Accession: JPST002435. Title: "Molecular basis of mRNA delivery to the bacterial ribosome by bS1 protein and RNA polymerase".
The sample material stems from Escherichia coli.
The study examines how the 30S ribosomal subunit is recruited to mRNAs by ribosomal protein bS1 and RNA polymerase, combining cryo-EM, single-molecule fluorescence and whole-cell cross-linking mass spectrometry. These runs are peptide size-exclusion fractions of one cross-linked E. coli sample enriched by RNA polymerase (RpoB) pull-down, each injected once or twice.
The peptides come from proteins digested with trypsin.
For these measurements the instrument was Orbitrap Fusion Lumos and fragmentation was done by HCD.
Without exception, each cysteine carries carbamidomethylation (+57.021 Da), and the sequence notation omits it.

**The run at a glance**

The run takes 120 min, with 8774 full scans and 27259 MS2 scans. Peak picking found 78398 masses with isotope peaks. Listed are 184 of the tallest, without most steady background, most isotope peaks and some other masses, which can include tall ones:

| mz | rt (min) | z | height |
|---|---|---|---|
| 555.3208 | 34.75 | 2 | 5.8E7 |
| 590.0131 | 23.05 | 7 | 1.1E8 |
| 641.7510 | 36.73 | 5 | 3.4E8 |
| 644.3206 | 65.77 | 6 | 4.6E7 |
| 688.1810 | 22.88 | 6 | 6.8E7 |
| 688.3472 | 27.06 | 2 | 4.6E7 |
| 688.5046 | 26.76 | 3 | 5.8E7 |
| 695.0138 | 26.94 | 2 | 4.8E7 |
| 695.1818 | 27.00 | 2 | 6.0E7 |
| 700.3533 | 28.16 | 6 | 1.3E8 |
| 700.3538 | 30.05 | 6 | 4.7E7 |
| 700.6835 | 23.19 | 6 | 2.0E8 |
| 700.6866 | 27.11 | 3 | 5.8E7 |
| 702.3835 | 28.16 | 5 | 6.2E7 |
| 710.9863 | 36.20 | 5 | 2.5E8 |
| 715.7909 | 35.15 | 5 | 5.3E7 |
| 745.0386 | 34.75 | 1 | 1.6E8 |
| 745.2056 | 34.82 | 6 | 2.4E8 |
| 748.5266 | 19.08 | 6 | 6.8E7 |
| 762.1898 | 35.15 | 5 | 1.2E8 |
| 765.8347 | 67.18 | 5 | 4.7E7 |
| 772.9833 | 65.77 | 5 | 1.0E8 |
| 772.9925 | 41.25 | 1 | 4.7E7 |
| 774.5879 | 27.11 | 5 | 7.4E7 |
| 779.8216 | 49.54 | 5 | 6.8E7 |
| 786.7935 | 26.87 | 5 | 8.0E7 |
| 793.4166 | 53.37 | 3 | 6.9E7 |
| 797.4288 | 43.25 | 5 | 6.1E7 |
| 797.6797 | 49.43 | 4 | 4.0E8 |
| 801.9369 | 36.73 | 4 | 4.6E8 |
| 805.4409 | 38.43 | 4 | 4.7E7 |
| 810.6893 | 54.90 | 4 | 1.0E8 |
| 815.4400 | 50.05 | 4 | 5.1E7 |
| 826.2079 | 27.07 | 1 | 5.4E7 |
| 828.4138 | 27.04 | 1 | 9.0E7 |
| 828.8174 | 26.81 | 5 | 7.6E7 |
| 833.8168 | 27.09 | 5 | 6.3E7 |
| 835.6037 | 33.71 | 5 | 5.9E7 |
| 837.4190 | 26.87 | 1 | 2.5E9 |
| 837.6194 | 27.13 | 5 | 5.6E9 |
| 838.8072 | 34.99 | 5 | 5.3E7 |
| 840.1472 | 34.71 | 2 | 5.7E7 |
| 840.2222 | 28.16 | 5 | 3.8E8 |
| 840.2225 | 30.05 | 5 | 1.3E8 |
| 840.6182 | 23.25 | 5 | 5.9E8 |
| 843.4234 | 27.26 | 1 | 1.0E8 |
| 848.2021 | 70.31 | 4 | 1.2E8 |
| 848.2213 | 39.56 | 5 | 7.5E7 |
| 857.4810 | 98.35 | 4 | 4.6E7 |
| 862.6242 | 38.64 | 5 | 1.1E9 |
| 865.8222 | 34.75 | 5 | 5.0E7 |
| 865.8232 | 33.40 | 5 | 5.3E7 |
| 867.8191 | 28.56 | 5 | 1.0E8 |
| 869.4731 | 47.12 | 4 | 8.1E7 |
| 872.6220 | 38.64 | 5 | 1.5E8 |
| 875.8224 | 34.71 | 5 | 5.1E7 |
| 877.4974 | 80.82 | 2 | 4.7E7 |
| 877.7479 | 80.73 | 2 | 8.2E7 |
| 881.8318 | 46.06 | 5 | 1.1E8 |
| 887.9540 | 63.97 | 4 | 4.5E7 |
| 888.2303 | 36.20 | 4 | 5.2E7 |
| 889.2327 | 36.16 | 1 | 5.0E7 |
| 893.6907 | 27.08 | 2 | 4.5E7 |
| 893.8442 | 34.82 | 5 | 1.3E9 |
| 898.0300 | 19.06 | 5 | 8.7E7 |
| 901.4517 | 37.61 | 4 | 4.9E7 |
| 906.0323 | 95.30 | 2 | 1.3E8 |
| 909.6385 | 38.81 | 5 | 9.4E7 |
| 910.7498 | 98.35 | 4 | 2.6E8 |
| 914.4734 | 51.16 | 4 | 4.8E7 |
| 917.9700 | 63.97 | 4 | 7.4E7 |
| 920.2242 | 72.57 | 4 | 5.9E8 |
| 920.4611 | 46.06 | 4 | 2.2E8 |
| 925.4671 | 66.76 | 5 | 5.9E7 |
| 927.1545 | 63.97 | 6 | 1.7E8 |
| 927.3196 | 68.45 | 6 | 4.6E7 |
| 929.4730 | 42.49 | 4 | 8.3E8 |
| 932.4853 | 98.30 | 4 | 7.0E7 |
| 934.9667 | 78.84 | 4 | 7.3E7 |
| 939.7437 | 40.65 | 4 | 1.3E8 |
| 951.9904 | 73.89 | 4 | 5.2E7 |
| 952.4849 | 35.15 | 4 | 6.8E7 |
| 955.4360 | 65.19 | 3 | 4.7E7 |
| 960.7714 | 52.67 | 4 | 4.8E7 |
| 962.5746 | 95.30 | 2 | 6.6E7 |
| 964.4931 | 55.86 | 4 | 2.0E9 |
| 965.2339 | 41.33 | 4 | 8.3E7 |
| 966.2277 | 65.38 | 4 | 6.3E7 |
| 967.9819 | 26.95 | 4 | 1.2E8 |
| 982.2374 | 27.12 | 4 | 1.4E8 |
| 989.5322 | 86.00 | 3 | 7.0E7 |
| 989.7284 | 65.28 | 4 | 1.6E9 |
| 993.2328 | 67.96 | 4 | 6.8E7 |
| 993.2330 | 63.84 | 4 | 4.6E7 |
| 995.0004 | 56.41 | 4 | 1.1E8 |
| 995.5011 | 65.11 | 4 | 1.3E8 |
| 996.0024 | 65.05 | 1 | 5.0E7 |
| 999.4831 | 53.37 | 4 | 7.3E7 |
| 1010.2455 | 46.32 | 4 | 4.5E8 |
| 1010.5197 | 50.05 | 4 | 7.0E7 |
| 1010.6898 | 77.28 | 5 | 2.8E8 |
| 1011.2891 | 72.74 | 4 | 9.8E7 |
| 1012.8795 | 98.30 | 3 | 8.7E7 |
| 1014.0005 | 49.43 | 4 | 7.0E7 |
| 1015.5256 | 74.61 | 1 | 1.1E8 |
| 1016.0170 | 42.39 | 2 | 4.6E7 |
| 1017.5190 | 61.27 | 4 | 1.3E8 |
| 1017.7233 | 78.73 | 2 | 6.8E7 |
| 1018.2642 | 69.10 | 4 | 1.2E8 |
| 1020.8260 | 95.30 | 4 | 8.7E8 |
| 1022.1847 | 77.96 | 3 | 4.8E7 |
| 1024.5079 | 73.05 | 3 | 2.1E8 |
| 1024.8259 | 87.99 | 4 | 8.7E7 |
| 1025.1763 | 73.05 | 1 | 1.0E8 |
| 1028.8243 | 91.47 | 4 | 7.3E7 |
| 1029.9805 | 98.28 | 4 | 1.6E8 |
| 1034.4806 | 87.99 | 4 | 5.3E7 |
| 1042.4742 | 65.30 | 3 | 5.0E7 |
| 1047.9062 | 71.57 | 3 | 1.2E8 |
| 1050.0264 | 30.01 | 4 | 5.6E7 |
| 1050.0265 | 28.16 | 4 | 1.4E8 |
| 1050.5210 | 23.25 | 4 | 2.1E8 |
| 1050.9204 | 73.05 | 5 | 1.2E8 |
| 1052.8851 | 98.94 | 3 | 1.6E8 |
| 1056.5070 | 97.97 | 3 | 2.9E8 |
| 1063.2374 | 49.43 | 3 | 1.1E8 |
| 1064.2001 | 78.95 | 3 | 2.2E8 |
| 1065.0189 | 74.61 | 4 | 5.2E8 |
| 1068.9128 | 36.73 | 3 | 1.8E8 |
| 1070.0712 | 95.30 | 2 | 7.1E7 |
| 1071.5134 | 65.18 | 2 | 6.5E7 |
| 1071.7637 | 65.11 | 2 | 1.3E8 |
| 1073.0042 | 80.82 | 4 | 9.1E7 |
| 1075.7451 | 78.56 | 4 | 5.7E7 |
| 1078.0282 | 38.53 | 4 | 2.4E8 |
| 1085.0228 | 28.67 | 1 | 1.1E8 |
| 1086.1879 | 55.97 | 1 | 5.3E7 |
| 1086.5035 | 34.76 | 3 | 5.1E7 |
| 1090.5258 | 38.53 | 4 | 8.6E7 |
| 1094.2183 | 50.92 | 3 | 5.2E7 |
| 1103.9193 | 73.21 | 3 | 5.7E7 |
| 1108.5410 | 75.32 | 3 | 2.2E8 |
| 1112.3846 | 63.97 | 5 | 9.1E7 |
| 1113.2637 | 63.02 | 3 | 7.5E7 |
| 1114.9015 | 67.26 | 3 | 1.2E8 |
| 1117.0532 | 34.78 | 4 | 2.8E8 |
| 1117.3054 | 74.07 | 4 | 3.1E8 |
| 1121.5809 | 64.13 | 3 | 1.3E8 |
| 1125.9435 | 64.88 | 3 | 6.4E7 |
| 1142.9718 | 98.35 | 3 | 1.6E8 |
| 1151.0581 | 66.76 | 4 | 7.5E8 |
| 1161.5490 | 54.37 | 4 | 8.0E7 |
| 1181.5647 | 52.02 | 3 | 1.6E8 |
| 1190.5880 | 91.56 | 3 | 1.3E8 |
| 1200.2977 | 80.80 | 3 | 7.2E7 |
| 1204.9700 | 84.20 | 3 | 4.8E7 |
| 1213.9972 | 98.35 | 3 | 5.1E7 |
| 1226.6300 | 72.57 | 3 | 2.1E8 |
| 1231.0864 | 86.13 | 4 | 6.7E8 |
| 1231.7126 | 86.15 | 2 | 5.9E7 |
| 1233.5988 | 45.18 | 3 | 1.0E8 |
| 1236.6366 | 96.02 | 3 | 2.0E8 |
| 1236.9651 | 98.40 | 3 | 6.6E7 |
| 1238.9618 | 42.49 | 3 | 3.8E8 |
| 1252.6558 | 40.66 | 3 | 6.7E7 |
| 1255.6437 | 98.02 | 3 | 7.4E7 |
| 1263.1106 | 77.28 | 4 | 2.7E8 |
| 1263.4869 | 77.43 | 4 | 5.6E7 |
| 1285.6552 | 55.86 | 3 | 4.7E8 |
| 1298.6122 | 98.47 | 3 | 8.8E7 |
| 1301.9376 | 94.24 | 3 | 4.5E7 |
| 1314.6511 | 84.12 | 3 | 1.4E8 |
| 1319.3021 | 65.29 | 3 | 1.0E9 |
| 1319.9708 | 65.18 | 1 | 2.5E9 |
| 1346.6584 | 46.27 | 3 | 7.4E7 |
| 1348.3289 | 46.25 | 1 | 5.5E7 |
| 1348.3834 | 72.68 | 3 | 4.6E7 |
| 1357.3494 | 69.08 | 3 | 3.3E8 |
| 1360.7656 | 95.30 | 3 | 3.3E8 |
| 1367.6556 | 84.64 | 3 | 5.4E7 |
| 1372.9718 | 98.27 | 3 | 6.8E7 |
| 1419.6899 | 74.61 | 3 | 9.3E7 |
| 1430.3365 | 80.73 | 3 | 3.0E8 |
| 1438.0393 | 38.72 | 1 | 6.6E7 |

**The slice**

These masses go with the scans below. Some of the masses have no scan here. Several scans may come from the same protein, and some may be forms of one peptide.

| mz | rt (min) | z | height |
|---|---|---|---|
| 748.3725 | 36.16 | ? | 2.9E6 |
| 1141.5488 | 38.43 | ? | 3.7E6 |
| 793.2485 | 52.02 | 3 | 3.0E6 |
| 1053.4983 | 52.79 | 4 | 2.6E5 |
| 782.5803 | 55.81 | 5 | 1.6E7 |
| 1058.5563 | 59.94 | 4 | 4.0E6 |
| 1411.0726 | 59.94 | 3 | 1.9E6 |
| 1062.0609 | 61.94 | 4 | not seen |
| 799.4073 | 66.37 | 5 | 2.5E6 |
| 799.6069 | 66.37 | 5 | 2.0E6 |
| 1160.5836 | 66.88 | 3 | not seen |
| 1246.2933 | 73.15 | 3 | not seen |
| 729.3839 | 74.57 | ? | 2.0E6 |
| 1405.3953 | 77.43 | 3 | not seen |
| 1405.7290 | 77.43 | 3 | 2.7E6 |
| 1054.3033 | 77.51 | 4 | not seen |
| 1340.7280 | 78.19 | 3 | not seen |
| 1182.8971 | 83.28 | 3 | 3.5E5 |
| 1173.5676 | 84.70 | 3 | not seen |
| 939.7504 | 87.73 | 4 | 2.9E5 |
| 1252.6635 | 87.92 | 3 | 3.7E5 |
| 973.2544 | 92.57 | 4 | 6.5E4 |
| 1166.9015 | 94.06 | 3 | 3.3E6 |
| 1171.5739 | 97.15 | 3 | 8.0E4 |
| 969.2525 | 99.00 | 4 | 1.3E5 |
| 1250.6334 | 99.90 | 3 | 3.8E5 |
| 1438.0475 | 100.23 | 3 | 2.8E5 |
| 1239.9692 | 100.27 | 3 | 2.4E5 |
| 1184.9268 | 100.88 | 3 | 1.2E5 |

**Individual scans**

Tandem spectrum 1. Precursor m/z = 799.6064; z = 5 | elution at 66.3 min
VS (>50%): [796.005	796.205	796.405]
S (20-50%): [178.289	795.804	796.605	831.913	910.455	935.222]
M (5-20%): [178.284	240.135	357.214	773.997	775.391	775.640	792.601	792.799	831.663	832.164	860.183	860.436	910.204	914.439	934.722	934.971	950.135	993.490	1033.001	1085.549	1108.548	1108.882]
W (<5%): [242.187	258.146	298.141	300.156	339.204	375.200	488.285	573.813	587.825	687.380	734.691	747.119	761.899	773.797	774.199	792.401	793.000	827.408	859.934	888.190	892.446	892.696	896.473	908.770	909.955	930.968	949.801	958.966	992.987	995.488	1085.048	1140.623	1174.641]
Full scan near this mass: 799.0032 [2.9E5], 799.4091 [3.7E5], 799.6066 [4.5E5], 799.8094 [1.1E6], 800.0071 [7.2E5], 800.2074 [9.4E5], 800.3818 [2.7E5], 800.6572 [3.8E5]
Peptide: EKVAEIPELHAVSEFIHFACTSEDINNLSHALMLK at M+1
Confidence: 60%
Source protein: Adenylosuccinate lyase (purB, P0AB89), if the peptide is right
Fragment ions: y10 1140.623 | y17++ 958.966 | y25+++ 949.801 | y26+++ 995.488 | y29+++ 1108.548 | b2 258.146 | b3 357.214 | b8 896.473 | b10++ 573.813 | y2-H2O 242.187 | y16-H2O++ 914.439 | b2-H2O 240.135 | b3-H2O 339.204 | p-H2O^5 795.804 | p-NH3^5 796.005 | internal-VAE 300.156 | p-NH3^5 13C 796.205 | p-NH3^5 13C2 796.405 | p-NH3^5 13C3 796.605 | y25+++ 13C 950.135 | y29+++ 13C 1108.882

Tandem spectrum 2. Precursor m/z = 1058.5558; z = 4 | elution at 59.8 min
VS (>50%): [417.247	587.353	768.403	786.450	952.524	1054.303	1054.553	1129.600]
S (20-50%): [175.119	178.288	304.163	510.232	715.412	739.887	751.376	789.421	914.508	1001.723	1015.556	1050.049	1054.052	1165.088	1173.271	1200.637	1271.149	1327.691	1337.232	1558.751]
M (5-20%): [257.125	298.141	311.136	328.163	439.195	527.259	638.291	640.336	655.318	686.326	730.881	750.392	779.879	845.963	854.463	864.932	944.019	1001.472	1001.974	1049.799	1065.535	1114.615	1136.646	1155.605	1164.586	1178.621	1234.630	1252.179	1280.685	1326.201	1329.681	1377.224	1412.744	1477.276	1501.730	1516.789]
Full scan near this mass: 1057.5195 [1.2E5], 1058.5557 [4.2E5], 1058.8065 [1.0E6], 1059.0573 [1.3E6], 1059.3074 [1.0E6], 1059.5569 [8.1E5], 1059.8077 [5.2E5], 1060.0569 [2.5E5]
Peptide: QQAQAQLPEAITQAVIGRPINFQGLGGDEANTQAQGILER
Confidence: 99%
Source protein: Uncharacterized chaperone protein YegD (yegD, P36928)
Fragment ions: y1 175.119 | y2 304.163 | y3 417.247 | y5 587.353 | y6 715.412 | y7 786.450 | y8 914.508 | y9 1015.556 | y10 1129.600 | y11 1200.637 | y12 1329.681 | y14 1501.730 | y14++ 751.376 | y15 1558.751 | y15++ 779.879 | y17++ 864.932 | y22++ 1164.586 | y24++ 1271.149 | y25++ 1327.691 | y26++ 1377.224 | y27++ 1412.744 | b2 257.125 | b3 328.163 | b5 527.259 | b6 655.318 | b7 768.403 | b10 1065.535 | b11 1178.621 | b18++ 952.524 | b21++ 1114.615 | b23++ 1252.179 | b24++ 1280.685 | b25++ 1337.232 | b3-NH3 311.136 | b4-NH3 439.195 | b5-NH3 510.232 | b6-NH3 638.291 | b7-H2O 750.392 | b18-NH3++ 944.019 | p-H2O++++ 1054.052 | p-NH3++++ 1054.303 | internal-PEA 298.141 | internal-PEAITQ 640.336 | p-NH3++++ 13C 1054.553 | y22++ 13C 1165.088

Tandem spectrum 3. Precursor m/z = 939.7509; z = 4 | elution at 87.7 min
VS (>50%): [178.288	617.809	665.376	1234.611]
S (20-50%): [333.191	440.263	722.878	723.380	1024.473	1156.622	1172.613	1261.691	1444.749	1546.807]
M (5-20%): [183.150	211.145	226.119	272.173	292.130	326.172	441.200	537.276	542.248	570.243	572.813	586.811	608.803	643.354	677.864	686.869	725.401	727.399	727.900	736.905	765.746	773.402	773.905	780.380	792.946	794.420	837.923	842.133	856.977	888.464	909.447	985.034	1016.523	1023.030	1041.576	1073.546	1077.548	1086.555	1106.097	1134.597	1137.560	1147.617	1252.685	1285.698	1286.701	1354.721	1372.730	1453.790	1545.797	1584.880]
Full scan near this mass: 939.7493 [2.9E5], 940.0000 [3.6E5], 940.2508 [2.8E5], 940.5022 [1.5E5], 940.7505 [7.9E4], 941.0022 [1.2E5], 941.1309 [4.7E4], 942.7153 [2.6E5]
Peptide: LVHDFIYQGVLSVLQQQLETPLPLDDEPQPAPR
Confidence: 99%
Source protein: DNA mismatch repair protein MutL (mutL, P23367)
Fragment ions: y2 272.173 | y4 440.263 | y6 665.376 | y6++ 333.191 | y7 794.420 | y8 909.447 | y9 1024.473 | y10 1137.560 | y11 1234.611 | y11++ 617.809 | y13 1444.749 | y13++ 722.878 | y14 1545.797 | y14++ 773.402 | y15++ 837.923 | y19++ 1086.555 | b6 725.401 | b7 888.464 | b8 1016.523 | b9 1073.546 | b9++ 537.276 | b10 1172.613 | b10++ 586.811 | b11 1285.698 | b11++ 643.354 | b12 1372.730 | b12++ 686.869 | b14 1584.880 | b14++ 792.946 | b15++ 856.977 | b17++ 985.034 | b18++ 1041.576 | b19++ 1106.097 | b20++ 1156.622 | b22++ 1261.691 | y11-H2O++ 608.803 | y19-H2O++ 1077.548 | b12-H2O 1354.721 | b12-H2O++ 677.864 | b13-H2O 1453.790 | b13-H2O++ 727.399 | b20-H2O++ 1147.617 | b22-H2O++ 1252.685 | internal-PL-CO 183.150 | internal-PL 211.145 | internal-PQ 226.119 | internal-YQ 292.130 | internal-PLD 326.172 | internal-PLDD 441.200 | internal-PLDDE 570.243 | y13++ 13C 723.380 | b13-H2O++ 13C 727.900 | y14++ 13C 773.905 | b11 13C 1286.701

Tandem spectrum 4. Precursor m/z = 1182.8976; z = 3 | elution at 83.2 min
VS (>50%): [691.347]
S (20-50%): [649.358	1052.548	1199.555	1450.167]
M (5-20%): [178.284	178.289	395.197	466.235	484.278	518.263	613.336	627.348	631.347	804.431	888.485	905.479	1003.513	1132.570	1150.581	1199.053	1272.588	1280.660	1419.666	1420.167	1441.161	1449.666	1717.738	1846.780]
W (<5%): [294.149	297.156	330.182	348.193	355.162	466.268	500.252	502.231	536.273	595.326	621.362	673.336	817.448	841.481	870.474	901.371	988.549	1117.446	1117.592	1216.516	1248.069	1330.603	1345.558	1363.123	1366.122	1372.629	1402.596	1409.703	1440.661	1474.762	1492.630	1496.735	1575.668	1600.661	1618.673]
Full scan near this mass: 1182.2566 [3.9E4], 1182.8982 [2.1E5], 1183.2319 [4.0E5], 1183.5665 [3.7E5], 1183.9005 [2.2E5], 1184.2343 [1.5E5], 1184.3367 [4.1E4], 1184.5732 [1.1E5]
Peptide: FSLSTLPAADFPNLDDW(+31.99)QSEVEFTLPQATM(+15.99)K
Confidence: 85%
Source protein: Beta sliding clamp (dnaN, P0A990)
Fragment ions: y2 294.149 | y3 395.197 | y4 466.235 | y6 691.347 | y7 804.431 | y8 905.479 | y9 1052.548 | y11 1280.660 | y12 1409.703 | y13 1496.735 | y20++ 1199.053 | y21++ 1272.588 | y25++ 1449.666 | b3 348.193 | b5 536.273 | b6 649.358 | b8 817.448 | b9 888.485 | b10 1003.513 | b11 1150.581 | b14 1474.762 | y6-CH4SO 627.348 | y6-H2O 673.336 | y8-CH4SO 841.481 | y9-CH4SO 988.549 | y10-CH4SO 1117.592 | y25-H2O++ 1440.661 | y25-NH3++ 1441.161 | b3-H2O 330.182 | b5-H2O 518.263 | b6-H2O 631.347 | b9-H2O 870.474 | b11-H2O 1132.570 | a6 621.362 | internal-PQA 297.156 | internal-PAAD 355.162 | internal-PAADF 502.231 | y20++ 13C 1199.555 | y25++ 13C 1450.167

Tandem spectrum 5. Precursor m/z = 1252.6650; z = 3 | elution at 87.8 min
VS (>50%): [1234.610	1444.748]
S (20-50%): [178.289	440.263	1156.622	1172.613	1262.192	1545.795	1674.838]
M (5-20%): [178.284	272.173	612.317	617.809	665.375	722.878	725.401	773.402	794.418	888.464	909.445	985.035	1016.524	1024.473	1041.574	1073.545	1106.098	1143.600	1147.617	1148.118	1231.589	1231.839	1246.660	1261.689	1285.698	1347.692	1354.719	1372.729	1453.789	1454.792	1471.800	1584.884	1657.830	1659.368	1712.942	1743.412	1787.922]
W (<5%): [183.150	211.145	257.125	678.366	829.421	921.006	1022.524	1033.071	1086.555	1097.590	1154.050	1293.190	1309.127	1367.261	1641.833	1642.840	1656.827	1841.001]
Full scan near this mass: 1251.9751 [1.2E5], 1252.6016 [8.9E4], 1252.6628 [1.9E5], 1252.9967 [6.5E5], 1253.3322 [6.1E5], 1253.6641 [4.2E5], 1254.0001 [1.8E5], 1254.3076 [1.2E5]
The same neutral mass as scan 3, in a different charge state and at about the same time. Recurring here: scan 3's y9, y11, y11++, y13, y13++, y14, y14++ and y19++.
Peptide: LVHDFIYQGVLSVLQQQLETPLPLDDEPQPAPR
Confidence: 99%
Source protein: DNA mismatch repair protein MutL (mutL, P23367)
Fragment ions: y2 272.173 | y4 440.263 | y6 665.375 | y7 794.418 | y8 909.445 | y9 1024.473 | y11 1234.610 | y11++ 617.809 | y12 1347.692 | y13 1444.748 | y13++ 722.878 | y14 1545.795 | y14++ 773.402 | y15 1674.838 | y16 1787.922 | y18++ 1022.524 | y19++ 1086.555 | b5 612.317 | b6 725.401 | b7 888.464 | b8 1016.524 | b9 1073.545 | b10 1172.613 | b11 1285.698 | b12 1372.729 | b13 1471.800 | b14 1584.884 | b15 1712.942 | b16 1841.001 | b16++ 921.006 | b17++ 985.035 | b18++ 1041.574 | b19++ 1106.098 | b20++ 1156.622 | b22++ 1261.689 | y15-H2O 1656.827 | b12-H2O 1354.719 | b13-H2O 1453.789 | b18-NH3++ 1033.071 | b19-NH3++ 1097.590 | b20-H2O++ 1147.617 | b20-NH3++ 1148.118 | p-H2O+++ 1246.660 | internal-PL-CO 183.150 | internal-PL 211.145 | internal-QQ 257.125 | b22++ 13C 1262.192 | b13-H2O 13C 1454.792

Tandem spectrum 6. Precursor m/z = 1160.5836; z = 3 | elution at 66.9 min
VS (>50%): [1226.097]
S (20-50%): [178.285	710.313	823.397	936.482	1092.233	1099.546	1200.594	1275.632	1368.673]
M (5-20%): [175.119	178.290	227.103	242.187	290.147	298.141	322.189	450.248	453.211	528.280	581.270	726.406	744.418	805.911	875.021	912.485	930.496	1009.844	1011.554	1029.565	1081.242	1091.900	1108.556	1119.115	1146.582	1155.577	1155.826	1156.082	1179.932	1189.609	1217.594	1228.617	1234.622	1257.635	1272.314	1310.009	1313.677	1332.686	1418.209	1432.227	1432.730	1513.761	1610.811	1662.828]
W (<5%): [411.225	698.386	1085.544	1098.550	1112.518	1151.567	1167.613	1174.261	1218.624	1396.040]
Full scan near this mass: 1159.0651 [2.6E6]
Peptide: TLLESTVWVPGTAAQGEAVVEDSALDLQHWEK
Confidence: 60%
Source protein: Protein SseB (sseB, P0AFZ1), if the peptide is right
Fragment ions: y23++ 1226.097 | y24++ 1275.632 | y25++ 1368.673 | y26++ 1418.209 | b7 744.418 | b8 930.496 | b9 1029.565 | y23-NH3++ 1217.594 | b7-H2O 726.406 | b8-H2O 912.485 | b9-H2O 1011.554

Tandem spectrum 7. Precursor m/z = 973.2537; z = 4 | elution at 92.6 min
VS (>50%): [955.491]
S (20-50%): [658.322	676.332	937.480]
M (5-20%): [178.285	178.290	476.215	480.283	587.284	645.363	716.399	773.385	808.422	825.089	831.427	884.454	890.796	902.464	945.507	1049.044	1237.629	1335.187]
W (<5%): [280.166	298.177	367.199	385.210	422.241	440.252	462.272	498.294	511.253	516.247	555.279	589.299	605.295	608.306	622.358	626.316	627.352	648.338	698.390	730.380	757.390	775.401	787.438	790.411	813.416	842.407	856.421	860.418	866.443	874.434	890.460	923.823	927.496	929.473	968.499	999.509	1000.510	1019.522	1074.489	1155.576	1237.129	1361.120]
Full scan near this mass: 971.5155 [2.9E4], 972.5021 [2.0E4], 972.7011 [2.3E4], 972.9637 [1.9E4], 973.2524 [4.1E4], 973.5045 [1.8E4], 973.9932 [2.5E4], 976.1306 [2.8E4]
Peptide: AAGLLPLGVEGENSADWIVVDLGDVIVHVM(+15.99)QEESRR
Confidence: 60%
Source protein: Ribosomal silencing factor RsfS (rsfS, P0AAT6), if the peptide is right
Fragment ions: y5 676.332 | y7++ 476.215 | y17++ 999.509 | y18++ 1049.044 | y23++ 1335.187 | y23+++ 890.460 | y31+++ 1155.576 | y35++++ 955.491 | y5-H2O 658.322 | y23+++ 13C 890.796

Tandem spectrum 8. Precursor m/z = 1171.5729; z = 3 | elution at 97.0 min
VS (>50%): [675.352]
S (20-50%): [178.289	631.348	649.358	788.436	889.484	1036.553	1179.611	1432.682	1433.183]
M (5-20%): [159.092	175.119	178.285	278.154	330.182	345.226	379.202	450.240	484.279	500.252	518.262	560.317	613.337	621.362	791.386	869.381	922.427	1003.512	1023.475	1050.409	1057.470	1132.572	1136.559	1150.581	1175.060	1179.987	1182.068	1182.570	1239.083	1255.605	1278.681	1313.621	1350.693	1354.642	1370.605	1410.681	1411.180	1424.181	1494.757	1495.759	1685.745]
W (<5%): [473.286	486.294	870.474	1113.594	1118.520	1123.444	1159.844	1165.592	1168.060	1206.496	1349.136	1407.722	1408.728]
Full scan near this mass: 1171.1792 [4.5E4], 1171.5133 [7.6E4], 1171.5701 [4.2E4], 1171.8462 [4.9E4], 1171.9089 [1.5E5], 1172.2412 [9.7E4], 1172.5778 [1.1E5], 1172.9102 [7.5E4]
Peptide: FSLSTLPAADFPNLDDWQSEVE(+14.02)FTLPQATMK
Confidence: 40%
Source protein: Beta sliding clamp (dnaN, P0A990), if the peptide is right
Fragment ions: y2 278.154 | y3 379.202 | y4 450.240 | y6 675.352 | y7 788.436 | y8 889.484 | y9 1036.553 | y10 1179.611 | y11 1278.681 | y12 1407.722 | y13 1494.757 | y20++ 1182.068 | y21++ 1255.605 | y25++ 1432.682 | b6 649.358 | b10 1003.512 | b11 1150.581 | y25-NH3++ 1424.181 | b3-H2O 330.182 | b5-H2O 518.262 | b6-H2O 631.348 | b9-H2O 870.474 | b11-H2O 1132.572 | a6 621.362 | immonium W 159.092 | y20++ 13C 1182.570 | y12 13C 1408.728 | y25++ 13C 1433.183 | y13 13C 1495.759

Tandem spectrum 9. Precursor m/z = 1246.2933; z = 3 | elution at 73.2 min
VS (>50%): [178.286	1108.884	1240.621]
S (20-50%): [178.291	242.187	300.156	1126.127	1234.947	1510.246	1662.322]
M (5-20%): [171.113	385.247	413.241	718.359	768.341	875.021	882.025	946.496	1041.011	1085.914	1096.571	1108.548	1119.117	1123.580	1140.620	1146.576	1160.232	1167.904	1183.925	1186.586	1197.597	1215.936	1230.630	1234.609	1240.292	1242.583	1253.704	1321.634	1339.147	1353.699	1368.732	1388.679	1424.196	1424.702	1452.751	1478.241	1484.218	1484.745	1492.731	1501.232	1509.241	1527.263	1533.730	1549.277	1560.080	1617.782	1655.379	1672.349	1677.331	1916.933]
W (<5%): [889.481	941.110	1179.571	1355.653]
Peptide: VAEIPELHAVSEFIHFACTSEDINNLSHALMLK at M+1
Confidence: 90%
Source protein: Adenylosuccinate lyase (purB, P0AB89)
Fragment ions: y10 1140.620 | y11 1253.704 | y12 1368.732 | y17 1916.933 | y23++ 1339.147 | y24++ 1388.679 | y25++ 1424.196 | y26++ 1492.731 | y27++ 1549.277 | y29++ 1662.322 | b2 171.113 | b3 300.156 | b4 413.241 | b8 889.481 | b24++ 1355.653 | y2-H2O 242.187 | y26-NH3++ 1484.218 | a4 385.247 | p-NH3+++ 1240.292 | p-NH3+++ 13C 1240.621 | y25++ 13C 1424.702

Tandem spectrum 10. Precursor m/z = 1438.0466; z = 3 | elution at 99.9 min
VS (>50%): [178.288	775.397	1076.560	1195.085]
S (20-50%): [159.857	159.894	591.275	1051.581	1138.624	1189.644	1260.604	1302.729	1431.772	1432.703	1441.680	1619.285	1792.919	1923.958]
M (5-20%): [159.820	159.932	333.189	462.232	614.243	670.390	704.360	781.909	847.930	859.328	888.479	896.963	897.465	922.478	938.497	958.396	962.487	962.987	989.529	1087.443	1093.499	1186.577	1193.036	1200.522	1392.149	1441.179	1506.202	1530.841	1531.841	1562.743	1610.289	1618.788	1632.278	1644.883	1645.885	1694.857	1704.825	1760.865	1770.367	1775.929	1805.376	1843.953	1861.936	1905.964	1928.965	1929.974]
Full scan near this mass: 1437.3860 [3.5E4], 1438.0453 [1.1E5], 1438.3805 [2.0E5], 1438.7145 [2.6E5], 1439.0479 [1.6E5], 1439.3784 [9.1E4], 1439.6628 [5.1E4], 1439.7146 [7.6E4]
Peptide: no peptide assigned

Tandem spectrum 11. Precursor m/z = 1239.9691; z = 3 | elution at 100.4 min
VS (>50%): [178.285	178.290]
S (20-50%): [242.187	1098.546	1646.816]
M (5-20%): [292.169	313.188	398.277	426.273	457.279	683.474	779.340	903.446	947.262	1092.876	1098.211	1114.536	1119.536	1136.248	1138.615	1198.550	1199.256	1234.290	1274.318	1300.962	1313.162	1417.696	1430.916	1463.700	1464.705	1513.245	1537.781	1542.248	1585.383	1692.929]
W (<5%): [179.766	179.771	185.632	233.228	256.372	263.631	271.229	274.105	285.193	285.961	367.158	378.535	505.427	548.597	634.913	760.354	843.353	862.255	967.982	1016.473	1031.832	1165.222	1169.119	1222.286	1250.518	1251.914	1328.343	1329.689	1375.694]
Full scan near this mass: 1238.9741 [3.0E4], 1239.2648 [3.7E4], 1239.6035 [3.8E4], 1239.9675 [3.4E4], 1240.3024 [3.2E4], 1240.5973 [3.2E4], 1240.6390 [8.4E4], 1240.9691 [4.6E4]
Peptide: AAGLLPLGVEGENSADWIVVDLGDVIVHVMQEESR
Confidence: 60%
Source protein: Ribosomal silencing factor RsfS (rsfS, P0AAT6), if the peptide is right
Fragment ions: y6 779.340 | y9 1114.536 | y26++ 1463.700 | y27++ 1513.245 | y30++ 1646.816 | b4 313.188 | b5 426.273 | a4 285.193 | a5 398.277 | p-NH3+++ 1234.290

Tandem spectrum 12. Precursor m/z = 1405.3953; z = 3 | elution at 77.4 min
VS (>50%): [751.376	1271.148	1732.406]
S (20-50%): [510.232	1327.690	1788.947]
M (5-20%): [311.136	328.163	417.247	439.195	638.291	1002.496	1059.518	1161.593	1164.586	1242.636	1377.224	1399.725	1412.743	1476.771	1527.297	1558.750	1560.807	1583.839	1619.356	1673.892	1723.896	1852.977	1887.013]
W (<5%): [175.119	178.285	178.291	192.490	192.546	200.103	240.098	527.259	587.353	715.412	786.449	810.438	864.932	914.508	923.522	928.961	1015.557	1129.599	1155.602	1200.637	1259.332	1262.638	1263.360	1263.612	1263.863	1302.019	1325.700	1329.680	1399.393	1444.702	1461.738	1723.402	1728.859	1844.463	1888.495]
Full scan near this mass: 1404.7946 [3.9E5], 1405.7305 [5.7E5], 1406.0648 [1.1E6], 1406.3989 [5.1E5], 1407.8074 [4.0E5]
Compared with scan 2, this peptide measures about 17.03 Da lighter. The peaks in common include scan 2's y12, y15, y17++, y22++, y24++, y25++, y26++ and y27++. Moved by the same mass: that scan's b2 to 240.098, b3 to 311.136, b5 to 510.232, b6 to 638.291, b7 to 751.376.
Peptide: (-17.03)-QQAQAQLPEAITQAVIGRPINFQGLGGDEANTQAQGILER
Confidence: 99%
Source protein: Uncharacterized chaperone protein YegD (yegD, P36928)
Fragment ions: y1 175.119 | y3 417.247 | y5 587.353 | y6 715.412 | y7 786.449 | y8 914.508 | y9 1015.557 | y10 1129.599 | y11 1200.637 | y12 1329.680 | y13 1444.702 | y15 1558.750 | y17 1728.859 | y17++ 864.932 | y18++ 928.961 | y19++ 1002.496 | y20++ 1059.518 | y22++ 1164.586 | y23++ 1242.636 | y24++ 1271.148 | y25++ 1327.690 | y26++ 1377.224 | y27++ 1412.743 | y28++ 1476.771 | y29++ 1527.297 | y30++ 1583.839 | y31++ 1619.356 | y33++ 1732.406 | y34++ 1788.947 | y35++ 1852.977 | y36++ 1888.495 | y37+++ 1302.019 | y38+++ 1325.700 | b2 240.098 | b3 311.136 | b4 439.195 | b5 510.232 | b6 638.291 | b7 751.376 | b11 1161.593 | b12 1262.638 | b14 1461.738 | b15 1560.807 | b16 1673.892 | b18 1887.013 | y33-H2O++ 1723.402 | y33-NH3++ 1723.896 | y35-NH3++ 1844.463 | p-H2O+++ 1399.393 | p-NH3+++ 1399.725 | internal-QA 200.103 | internal-QAQ 328.163

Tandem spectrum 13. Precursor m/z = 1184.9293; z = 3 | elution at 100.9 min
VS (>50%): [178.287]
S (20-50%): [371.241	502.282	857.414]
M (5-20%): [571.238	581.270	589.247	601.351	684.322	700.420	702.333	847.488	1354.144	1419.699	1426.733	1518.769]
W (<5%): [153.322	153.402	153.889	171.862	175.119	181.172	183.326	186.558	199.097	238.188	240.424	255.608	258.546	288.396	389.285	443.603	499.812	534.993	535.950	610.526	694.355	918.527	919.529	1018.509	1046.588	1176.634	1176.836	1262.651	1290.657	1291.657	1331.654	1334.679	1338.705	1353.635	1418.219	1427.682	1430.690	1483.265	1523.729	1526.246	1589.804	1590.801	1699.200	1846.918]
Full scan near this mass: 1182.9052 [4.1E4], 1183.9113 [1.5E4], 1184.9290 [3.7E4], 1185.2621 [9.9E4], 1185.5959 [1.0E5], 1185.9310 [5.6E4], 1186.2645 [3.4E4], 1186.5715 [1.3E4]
Peptide: EDGTSVIPFFTSLEALQQAVEDEQAFVVMPVR
Confidence: 90%
Source protein: Protein SseB (sseB, P0AFZ1)
Fragment ions: y1 175.119 | y3 371.241 | y4 502.282 | y5 601.351 | y6 700.420 | y7 847.488 | y8 918.527 | y9 1046.588 | y11 1290.657 | y12 1419.699 | y13 1518.769 | y14 1589.804 | b6 589.247 | b7 702.333 | b14 1523.729 | b6-H2O 571.238 | b7-H2O 684.322 | y11 13C 1291.657 | y14 13C 1590.801

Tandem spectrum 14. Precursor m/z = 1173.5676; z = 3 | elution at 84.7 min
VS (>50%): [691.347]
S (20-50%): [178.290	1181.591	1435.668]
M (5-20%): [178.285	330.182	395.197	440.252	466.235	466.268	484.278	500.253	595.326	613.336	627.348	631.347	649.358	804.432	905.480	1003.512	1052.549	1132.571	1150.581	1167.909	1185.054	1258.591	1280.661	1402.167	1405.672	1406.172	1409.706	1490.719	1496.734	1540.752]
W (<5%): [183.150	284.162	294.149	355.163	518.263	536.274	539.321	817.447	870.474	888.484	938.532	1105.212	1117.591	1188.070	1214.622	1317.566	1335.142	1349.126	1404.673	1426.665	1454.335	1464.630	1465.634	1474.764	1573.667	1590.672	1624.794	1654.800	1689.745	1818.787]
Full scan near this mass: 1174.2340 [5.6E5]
Against scan 4, the neutral mass is about 27.99 Da lighter. Recurring here: scan 4's y4, y6, y7, y8, y9, y11, y12 and y13. Shifted by that mass, divided by the ion's charge: that scan's y20++ to 1185.054, y21++ to 1258.591, y25++ to 1435.668.
Peptide: FSLSTLPAADFPNLDDW(+3.99)QSEVEFTLPQATM(+15.99)K
Confidence: 85%
Source protein: Beta sliding clamp (dnaN, P0A990)
Fragment ions: y2 294.149 | y3 395.197 | y4 466.235 | y6 691.347 | y7 804.432 | y8 905.480 | y9 1052.549 | y10 1181.591 | y11 1280.661 | y12 1409.706 | y13 1496.734 | y14 1624.794 | y20++ 1185.054 | y21++ 1258.591 | y25++ 1435.668 | b5 536.274 | b6 649.358 | b8 817.447 | b9 888.484 | b10 1003.512 | b11 1150.581 | b14 1474.764 | y6-CH4SO 627.348 | y10-CH4SO 1117.591 | y25-H2O++ 1426.665 | b3-H2O 330.182 | b5-H2O 518.263 | b6-H2O 631.347 | b9-H2O 870.474 | b11-H2O 1132.571 | internal-PAAD 355.163 | internal-TLPQ 440.252

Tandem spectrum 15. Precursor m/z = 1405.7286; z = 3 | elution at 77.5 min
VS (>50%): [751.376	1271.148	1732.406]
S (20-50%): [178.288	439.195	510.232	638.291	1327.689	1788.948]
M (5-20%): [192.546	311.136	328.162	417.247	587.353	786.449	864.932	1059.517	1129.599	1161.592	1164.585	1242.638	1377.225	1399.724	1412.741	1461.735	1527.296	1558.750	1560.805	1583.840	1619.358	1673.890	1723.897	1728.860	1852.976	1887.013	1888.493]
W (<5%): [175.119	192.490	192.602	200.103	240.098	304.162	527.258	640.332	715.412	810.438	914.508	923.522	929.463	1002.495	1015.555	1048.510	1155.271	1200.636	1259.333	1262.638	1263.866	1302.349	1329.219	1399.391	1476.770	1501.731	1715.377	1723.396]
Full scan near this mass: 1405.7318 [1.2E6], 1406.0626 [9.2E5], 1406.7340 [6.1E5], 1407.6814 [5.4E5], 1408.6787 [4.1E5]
Peptide: QQAQAQLPEAITQAVIGRPINFQGLGGDE(+14.02)ANAQAQGILER
Confidence: 20%
Close rivals: QQAQAQLPEAITQAVIGRPINFQGLGGD(+14.02)EANAQAQGILER (prob. 10%); QQAQAQLPEAITQAVIGR(+14.02)PINFQGLGGDEANAQAQGILER (prob. 5%)
Source protein: a variant or close relative of Uncharacterized chaperone protein YegD (yegD, P36928), if the peptide is right
Fragment ions, taking the likeliest candidate: y1 175.119 | y2 304.162 | y3 417.247 | y5 587.353 | y6 715.412 | y7 786.449 | y8 914.508 | b3 328.162 | b5 527.258 | b33++ 1715.377 | b2-NH3 240.098 | b3-NH3 311.136 | b4-NH3 439.195 | b5-NH3 510.232 | b6-NH3 638.291 | b7-NH3 751.376 | b10-NH3 1048.510 | b11-NH3 1161.592 | b12-NH3 1262.638 | b14-NH3 1461.735 | b15-NH3 1560.805 | b16-NH3 1673.890 | b18-NH3 1887.013 | p-H2O+++ 1399.724 | internal-PEAITQ 640.332

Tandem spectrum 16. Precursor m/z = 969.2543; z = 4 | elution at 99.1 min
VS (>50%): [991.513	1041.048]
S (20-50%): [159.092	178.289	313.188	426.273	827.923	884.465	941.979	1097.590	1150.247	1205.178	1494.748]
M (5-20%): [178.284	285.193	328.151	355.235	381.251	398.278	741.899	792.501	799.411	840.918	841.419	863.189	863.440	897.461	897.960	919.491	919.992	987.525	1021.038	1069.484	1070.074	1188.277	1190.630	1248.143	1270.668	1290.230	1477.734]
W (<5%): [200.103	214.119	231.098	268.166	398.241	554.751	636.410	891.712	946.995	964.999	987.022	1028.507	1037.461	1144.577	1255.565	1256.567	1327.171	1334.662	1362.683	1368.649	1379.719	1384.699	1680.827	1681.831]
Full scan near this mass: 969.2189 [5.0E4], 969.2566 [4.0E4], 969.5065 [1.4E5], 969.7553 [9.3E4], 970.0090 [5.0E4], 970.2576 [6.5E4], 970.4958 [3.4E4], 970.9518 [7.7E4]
Peptide: AAGLLPLGVEGENSADWIVVDLGDVIVHVMQEESRR
Confidence: 90%
Source protein: Ribosomal silencing factor RsfS (rsfS, P0AAT6)
Fragment ions: y12++ 741.899 | y13++ 799.411 | y14++ 827.923 | y15++ 884.465 | y16++ 941.979 | y17++ 991.513 | y18++ 1041.048 | y19++ 1097.590 | y20++ 1190.630 | y21++ 1248.143 | y23++ 1327.171 | y31+++ 1150.247 | b3 200.103 | b4 313.188 | b5 426.273 | b7 636.410 | b9 792.501 | b15 1379.719 | b16 1494.748 | b17 1680.827 | b15-NH3 1362.683 | b16-NH3 1477.734 | a4 285.193 | a5 398.278 | p-NH3++++ 964.999 | internal-PLG 268.166 | internal-AGLL 355.235 | internal-GLLP 381.251 | immonium W 159.092 | b17 13C 1681.831

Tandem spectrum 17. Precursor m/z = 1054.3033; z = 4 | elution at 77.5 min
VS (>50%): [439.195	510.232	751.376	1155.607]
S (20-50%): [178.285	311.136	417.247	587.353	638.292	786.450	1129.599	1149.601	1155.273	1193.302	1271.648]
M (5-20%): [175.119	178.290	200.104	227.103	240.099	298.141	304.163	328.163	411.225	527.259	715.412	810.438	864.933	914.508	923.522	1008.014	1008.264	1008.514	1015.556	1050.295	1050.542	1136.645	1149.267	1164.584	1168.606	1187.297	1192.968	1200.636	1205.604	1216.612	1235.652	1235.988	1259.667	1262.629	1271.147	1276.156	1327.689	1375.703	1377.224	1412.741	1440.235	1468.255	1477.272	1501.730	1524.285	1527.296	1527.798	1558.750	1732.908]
The same neutral mass as scan 12, in a different charge state and at about the same time. The peaks in common include that scan's y15, y17++, y22++, y24++, y25++, y26++, y27++ and y29++.
Peptide: (-17.03)-QQAQAQLPEAITQAVIGRPINFQGLGGDEANTQAQGILER
Confidence: 99%
Source protein: Uncharacterized chaperone protein YegD (yegD, P36928)
Fragment ions: y1 175.119 | y2 304.163 | y3 417.247 | y5 587.353 | y6 715.412 | y7 786.450 | y8 914.508 | y9 1015.556 | y10 1129.599 | y11 1200.636 | y14 1501.730 | y15 1558.750 | y17++ 864.933 | y22++ 1164.584 | y24++ 1271.147 | y25++ 1327.689 | y26++ 1377.224 | y27++ 1412.741 | y29++ 1527.296 | y33+++ 1155.273 | y34+++ 1192.968 | y35+++ 1235.652 | b2 240.099 | b3 311.136 | b4 439.195 | b5 510.232 | b6 638.292 | b7 751.376 | y28-NH3++ 1468.255 | internal-QA 200.104 | internal-PE 227.103 | internal-PEA 298.141 | internal-QAQ 328.163 | internal-LPEA 411.225 | y33+++ 13C 1155.607 | y34+++ 13C 1193.302 | y35+++ 13C 1235.988 | y24++ 13C 1271.648 | y29++ 13C 1527.798

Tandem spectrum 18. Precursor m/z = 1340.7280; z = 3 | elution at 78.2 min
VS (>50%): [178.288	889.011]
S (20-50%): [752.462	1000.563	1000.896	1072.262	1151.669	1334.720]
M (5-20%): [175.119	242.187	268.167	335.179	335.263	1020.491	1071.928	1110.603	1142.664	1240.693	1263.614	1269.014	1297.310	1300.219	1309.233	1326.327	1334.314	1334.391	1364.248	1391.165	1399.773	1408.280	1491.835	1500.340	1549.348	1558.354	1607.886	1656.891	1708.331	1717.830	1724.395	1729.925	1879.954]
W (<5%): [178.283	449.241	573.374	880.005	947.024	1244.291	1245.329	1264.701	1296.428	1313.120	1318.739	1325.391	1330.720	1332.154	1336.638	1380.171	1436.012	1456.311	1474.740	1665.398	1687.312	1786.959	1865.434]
Peptide: ITAYIEDVDALAQAGADIIAIDGTDRPRPVPVETLLAR at M+1
Confidence: 60%
Source protein: Putative N-acetylmannosamine-6-phosphate 2-epimerase (nanE, Q8X9G9), if the peptide is right
Fragment ions: y1 175.119 | y5 573.374 | y13++ 752.462 | y16++ 889.011 | y21++ 1151.669 | y27++ 1408.280 | y29++ 1500.340 | y35+++ 1245.329 | y36+++ 1269.014 | b4 449.241 | b9 1020.491 | b14 1474.740 | b17 1717.830 | y16-H2O++ 880.005 | y21-H2O++ 1142.664 | y24-NH3++ 1264.701 | y25-NH3++ 1300.219 | y26-NH3++ 1364.248 | y27-NH3++ 1399.773 | y28-NH3++ 1456.311 | y29-NH3++ 1491.835 | y30-NH3++ 1549.348 | b3-H2O 268.167 | p-H2O+++ 1334.391 | p-NH3+++ 1334.720

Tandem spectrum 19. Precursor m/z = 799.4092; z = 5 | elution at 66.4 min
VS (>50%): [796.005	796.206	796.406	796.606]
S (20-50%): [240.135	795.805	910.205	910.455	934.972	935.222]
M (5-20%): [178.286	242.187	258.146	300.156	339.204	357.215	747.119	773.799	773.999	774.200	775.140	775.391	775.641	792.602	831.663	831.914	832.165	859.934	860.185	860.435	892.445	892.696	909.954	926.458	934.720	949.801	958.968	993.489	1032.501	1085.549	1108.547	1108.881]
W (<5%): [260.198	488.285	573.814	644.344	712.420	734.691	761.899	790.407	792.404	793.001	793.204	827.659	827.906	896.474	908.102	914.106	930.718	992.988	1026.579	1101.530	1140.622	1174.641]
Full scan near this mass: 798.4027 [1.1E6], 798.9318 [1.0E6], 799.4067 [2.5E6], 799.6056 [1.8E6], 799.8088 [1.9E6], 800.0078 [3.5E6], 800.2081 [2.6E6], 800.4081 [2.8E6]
Peptide: EKVAEIPELHAVSEFIHFACTSEDINNLSHALMLK
Confidence: 90%
Source protein: Adenylosuccinate lyase (purB, P0AB89)
Fragment ions: y2 260.198 | y6 712.420 | y9 1026.579 | y10 1140.622 | y17++ 958.968 | y18++ 1032.501 | y25+++ 949.801 | y29+++ 1108.547 | b2 258.146 | b3 357.215 | b8 896.474 | b10++ 573.814 | b24+++ 914.106 | y2-H2O 242.187 | b2-H2O 240.135 | b3-H2O 339.204 | p-H2O^5 795.805 | p-NH3^5 796.005 | internal-VAE 300.156 | p-NH3^5 13C 796.206 | p-NH3^5 13C2 796.406 | p-NH3^5 13C3 796.606 | y29+++ 13C 1108.881

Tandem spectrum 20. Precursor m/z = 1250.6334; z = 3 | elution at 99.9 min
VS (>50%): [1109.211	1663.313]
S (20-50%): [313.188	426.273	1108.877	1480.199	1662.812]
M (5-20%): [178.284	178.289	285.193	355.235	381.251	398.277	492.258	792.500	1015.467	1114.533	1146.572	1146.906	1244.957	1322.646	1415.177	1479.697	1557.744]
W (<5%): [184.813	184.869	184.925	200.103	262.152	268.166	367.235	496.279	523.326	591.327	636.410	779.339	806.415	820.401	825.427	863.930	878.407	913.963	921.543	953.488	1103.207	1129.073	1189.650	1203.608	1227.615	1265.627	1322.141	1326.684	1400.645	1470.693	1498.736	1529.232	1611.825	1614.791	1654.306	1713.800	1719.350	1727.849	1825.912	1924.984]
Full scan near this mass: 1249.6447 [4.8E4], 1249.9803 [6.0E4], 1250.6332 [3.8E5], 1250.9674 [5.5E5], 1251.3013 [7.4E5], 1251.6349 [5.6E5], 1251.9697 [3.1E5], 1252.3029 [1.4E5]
Compared with scan 16, the neutral mass is about 124.11 Da lighter. The peaks in common include that scan's b3, b4, b5, b7 and b9.
Peptide: AAGLLPLGVEGENSADW(+31.99)IVVDLGDVIVHVMQEESR
Confidence: 80%
Source protein: Ribosomal silencing factor RsfS (rsfS, P0AAT6), if the peptide is right
Fragment ions: y2 262.152 | y6 779.339 | y7 878.407 | y8 1015.467 | y9 1114.533 | y10 1227.615 | y11 1326.684 | y13 1498.736 | y14 1611.825 | y14++ 806.415 | y15++ 863.930 | y23++ 1322.141 | y25++ 1415.177 | y26++ 1479.697 | y27++ 1529.232 | y28++ 1557.744 | y30++ 1662.812 | y31++ 1719.350 | b3 200.103 | b4 313.188 | b5 426.273 | b6 523.326 | b7 636.410 | b9 792.500 | b10 921.543 | b18 1825.912 | b19 1924.984 | y26-H2O++ 1470.693 | y30-NH3++ 1654.306 | a4 285.193 | a5 398.277 | p-NH3+++ 1244.957 | internal-PLG 268.166 | internal-AGLL 355.235 | internal-PLGV 367.235 | internal-GLLP 381.251 | internal-PLGVE 496.279 | y23++ 13C 1322.646 | y26++ 13C 1480.199 | y30++ 13C 1663.313

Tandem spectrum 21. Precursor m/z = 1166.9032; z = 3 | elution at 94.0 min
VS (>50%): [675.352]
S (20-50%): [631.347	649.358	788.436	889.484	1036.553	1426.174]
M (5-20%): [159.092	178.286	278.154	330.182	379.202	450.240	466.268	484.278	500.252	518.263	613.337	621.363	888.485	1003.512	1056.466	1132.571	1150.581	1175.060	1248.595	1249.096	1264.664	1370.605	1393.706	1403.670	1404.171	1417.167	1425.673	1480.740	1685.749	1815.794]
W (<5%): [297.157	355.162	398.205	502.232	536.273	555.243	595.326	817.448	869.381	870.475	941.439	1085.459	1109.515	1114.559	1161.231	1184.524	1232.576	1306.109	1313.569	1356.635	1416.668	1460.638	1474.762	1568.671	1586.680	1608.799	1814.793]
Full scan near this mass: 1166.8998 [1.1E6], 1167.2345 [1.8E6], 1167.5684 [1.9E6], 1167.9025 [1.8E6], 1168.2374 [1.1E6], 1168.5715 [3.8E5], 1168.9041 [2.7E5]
Compared with scan 14, the neutral mass is about 19.99 Da lighter. Shared peaks include that scan's b5, b6, b8, b9, b10, b11 and b14. Moved by the same mass, divided by the ion's charge: scan 14's y20++ to 1175.060, y21++ to 1248.595, y25++ to 1425.673.
Peptide: FSLSTLPAADFPNLDDWQSEVEFTLPQATMK
Confidence: 99%
Source protein: Beta sliding clamp (dnaN, P0A990)
Fragment ions: y2 278.154 | y3 379.202 | y4 450.240 | y6 675.352 | y7 788.436 | y8 889.484 | y9 1036.553 | y11 1264.664 | y12 1393.706 | y13 1480.740 | y14 1608.799 | y20++ 1175.060 | y21++ 1248.595 | y22++ 1306.109 | y25++ 1425.673 | b5 536.273 | b6 649.358 | b8 817.448 | b9 888.485 | b10 1003.512 | b11 1150.581 | b14 1474.762 | y25-H2O++ 1416.668 | y25-NH3++ 1417.167 | b3-H2O 330.182 | b5-H2O 518.263 | b6-H2O 631.347 | b9-H2O 870.475 | b11-H2O 1132.571 | a6 621.363 | p-NH3+++ 1161.231 | internal-PQA 297.157 | internal-PAAD 355.162 | internal-PQAT 398.205 | internal-PAADF 502.232 | internal-PNLDD 555.243 | immonium W 159.092 | y21++ 13C 1249.096 | y25++ 13C 1426.174

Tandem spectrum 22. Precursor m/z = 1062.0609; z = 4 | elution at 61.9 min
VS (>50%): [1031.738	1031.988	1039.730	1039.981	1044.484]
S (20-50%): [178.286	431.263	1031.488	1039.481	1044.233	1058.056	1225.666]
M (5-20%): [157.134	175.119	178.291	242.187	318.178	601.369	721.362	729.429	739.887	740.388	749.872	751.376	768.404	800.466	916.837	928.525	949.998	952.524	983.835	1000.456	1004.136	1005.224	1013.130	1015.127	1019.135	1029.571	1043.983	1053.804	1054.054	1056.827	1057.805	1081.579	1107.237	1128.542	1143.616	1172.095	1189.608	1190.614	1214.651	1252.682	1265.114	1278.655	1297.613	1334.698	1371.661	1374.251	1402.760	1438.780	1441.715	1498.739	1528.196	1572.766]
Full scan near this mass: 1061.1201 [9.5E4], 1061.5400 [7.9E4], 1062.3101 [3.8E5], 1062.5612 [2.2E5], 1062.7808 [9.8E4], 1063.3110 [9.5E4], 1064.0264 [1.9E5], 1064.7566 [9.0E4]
Peptide: QQAQAQLPEAITQAVIGRPINFQGLGGDEANTQAQGILE(+14.02)R
Confidence: 40%
Source protein: Uncharacterized chaperone protein YegD (yegD, P36928), if the peptide is right
Fragment ions: y1 175.119 | y2 318.178 | y3 431.263 | y5 601.369 | y6 729.429 | y7 800.466 | y8 928.525 | y9 1029.571 | y10 1143.616 | y11 1214.651 | y15 1572.766 | y25++ 1334.698 | b7 768.404 | b18++ 952.524 | b7-NH3 751.376 | p-NH3++++ 1057.805 | p-NH3++++ 13C 1058.056

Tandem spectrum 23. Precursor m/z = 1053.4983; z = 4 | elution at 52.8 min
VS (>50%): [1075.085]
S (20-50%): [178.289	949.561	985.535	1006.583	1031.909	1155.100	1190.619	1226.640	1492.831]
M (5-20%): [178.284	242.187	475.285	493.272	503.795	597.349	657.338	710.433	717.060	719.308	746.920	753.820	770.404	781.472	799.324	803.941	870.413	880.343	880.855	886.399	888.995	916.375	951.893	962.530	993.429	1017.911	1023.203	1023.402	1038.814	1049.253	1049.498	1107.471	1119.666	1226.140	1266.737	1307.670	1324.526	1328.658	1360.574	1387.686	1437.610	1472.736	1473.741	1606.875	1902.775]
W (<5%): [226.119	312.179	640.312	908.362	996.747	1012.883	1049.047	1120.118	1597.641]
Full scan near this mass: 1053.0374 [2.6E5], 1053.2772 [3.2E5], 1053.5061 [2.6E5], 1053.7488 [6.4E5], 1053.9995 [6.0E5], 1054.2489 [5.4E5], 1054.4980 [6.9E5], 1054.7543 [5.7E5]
Peptide: YHQFSGCINCGLCYAACPQFGLNPEFIGPAAITLAHR
Confidence: 99%
Source protein: Fumarate reductase iron-sulfur subunit (frdB, P0AC49)
Fragment ions: y2 312.179 | y5 597.349 | y6 710.433 | y7 781.472 | y9 949.561 | y9++ 475.285 | y10 1006.583 | y10++ 503.795 | y11 1119.666 | y12 1266.737 | y14 1492.831 | y14++ 746.920 | y15 1606.875 | y15++ 803.941 | y17++ 888.995 | y18++ 962.530 | y20++ 1075.085 | y20+++ 717.060 | y21++ 1155.100 | y21+++ 770.404 | y22++ 1190.619 | y23++ 1226.140 | y24++ 1307.670 | y25++ 1387.686 | y27++ 1472.736 | b7 880.343 | b8 993.429 | b9 1107.471 | b11 1324.526 | b12 1437.610 | b12++ 719.308 | b13 1597.641 | b13++ 799.324 | b14++ 880.855 | b15++ 916.375 | b16 1902.775 | b16++ 951.893 | b17++ 1031.909 | b17-NH3++ 1023.402 | internal-PQ 226.119 | internal-PQFGLN 657.338 | y23++ 13C 1226.640

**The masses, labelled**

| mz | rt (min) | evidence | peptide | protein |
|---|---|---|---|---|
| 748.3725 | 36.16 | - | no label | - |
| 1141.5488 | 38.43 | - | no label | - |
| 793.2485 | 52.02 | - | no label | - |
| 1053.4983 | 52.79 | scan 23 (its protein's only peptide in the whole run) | YHQFSGCINCGLCYAACPQFGLNPEFIGPAAITLAHR | frdB (rests on one peptide) |
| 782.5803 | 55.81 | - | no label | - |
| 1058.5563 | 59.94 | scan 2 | QQAQAQLPEAITQAVIGRPINFQGLGGDEANTQAQGILER | yegD |
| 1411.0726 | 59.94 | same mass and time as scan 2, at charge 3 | QQAQAQLPEAITQAVIGRPINFQGLGGDEANTQAQGILER | yegD |
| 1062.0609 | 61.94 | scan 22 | QQAQAQLPEAITQAVIGRPINFQGLGGDEANTQAQGILE(+14.02)R (only a guess) | yegD, if the peptide is right |
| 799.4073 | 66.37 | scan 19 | EKVAEIPELHAVSEFIHFACTSEDINNLSHALMLK | purB |
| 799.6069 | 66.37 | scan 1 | EKVAEIPELHAVSEFIHFACTSEDINNLSHALMLK at M+1 (uncertain) | purB, if the peptide is right |
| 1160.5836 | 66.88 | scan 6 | TLLESTVWVPGTAAQGEAVVEDSALDLQHWEK (uncertain) | sseB, if the peptide is right |
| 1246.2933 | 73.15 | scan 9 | VAEIPELHAVSEFIHFACTSEDINNLSHALMLK at M+1 | purB |
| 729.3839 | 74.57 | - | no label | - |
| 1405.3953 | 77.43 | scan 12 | (-17.03)-QQAQAQLPEAITQAVIGRPINFQGLGGDEANTQAQGILER | yegD |
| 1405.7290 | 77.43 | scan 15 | QQAQAQLPEAITQAVIGRPINFQGLGGDE(+14.02)ANAQAQGILER (only a guess) | a variant or close relative of yegD, if the peptide is right |
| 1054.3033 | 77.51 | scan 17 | (-17.03)-QQAQAQLPEAITQAVIGRPINFQGLGGDEANTQAQGILER | yegD |
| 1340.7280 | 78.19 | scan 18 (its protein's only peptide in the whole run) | ITAYIEDVDALAQAGADIIAIDGTDRPRPVPVETLLAR at M+1 (uncertain) | nanE, if the peptide is right (rests on one peptide) |
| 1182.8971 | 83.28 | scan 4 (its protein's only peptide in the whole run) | FSLSTLPAADFPNLDDW(+31.99)QSEVEFTLPQATM(+15.99)K | dnaN (rests on one peptide) |
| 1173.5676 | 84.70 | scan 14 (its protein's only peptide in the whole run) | FSLSTLPAADFPNLDDW(+3.99)QSEVEFTLPQATM(+15.99)K | dnaN (rests on one peptide) |
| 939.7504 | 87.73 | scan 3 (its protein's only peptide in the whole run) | LVHDFIYQGVLSVLQQQLETPLPLDDEPQPAPR | mutL (rests on one peptide) |
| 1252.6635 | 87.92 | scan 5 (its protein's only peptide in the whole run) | LVHDFIYQGVLSVLQQQLETPLPLDDEPQPAPR | mutL (rests on one peptide) |
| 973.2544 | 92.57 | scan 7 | AAGLLPLGVEGENSADWIVVDLGDVIVHVM(+15.99)QEESRR (uncertain) | rsfS, if the peptide is right |
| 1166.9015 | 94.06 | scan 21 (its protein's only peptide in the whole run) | FSLSTLPAADFPNLDDWQSEVEFTLPQATMK | dnaN (rests on one peptide) |
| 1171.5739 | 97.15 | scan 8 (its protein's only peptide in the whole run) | FSLSTLPAADFPNLDDWQSEVE(+14.02)FTLPQATMK (only a guess) | dnaN, if the peptide is right (rests on one peptide) |
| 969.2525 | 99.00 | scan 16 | AAGLLPLGVEGENSADWIVVDLGDVIVHVMQEESRR | rsfS |
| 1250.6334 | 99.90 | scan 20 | AAGLLPLGVEGENSADW(+31.99)IVVDLGDVIVHVMQEESR (uncertain) | rsfS, if the peptide is right |
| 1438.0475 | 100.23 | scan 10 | no label | - |
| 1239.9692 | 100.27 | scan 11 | AAGLLPLGVEGENSADWIVVDLGDVIVHVMQEESR (uncertain) | rsfS, if the peptide is right |
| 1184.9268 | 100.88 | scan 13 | EDGTSVIPFFTSLEALQQAVEDEQAFVVMPVR | sseB |

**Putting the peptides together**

- Scans 9 and 19: 2 peptides of Adenylosuccinate lyase (purB, P0AB89). These scans cover residues 102-136 of its 456 residues. Scan 1 may belong here too.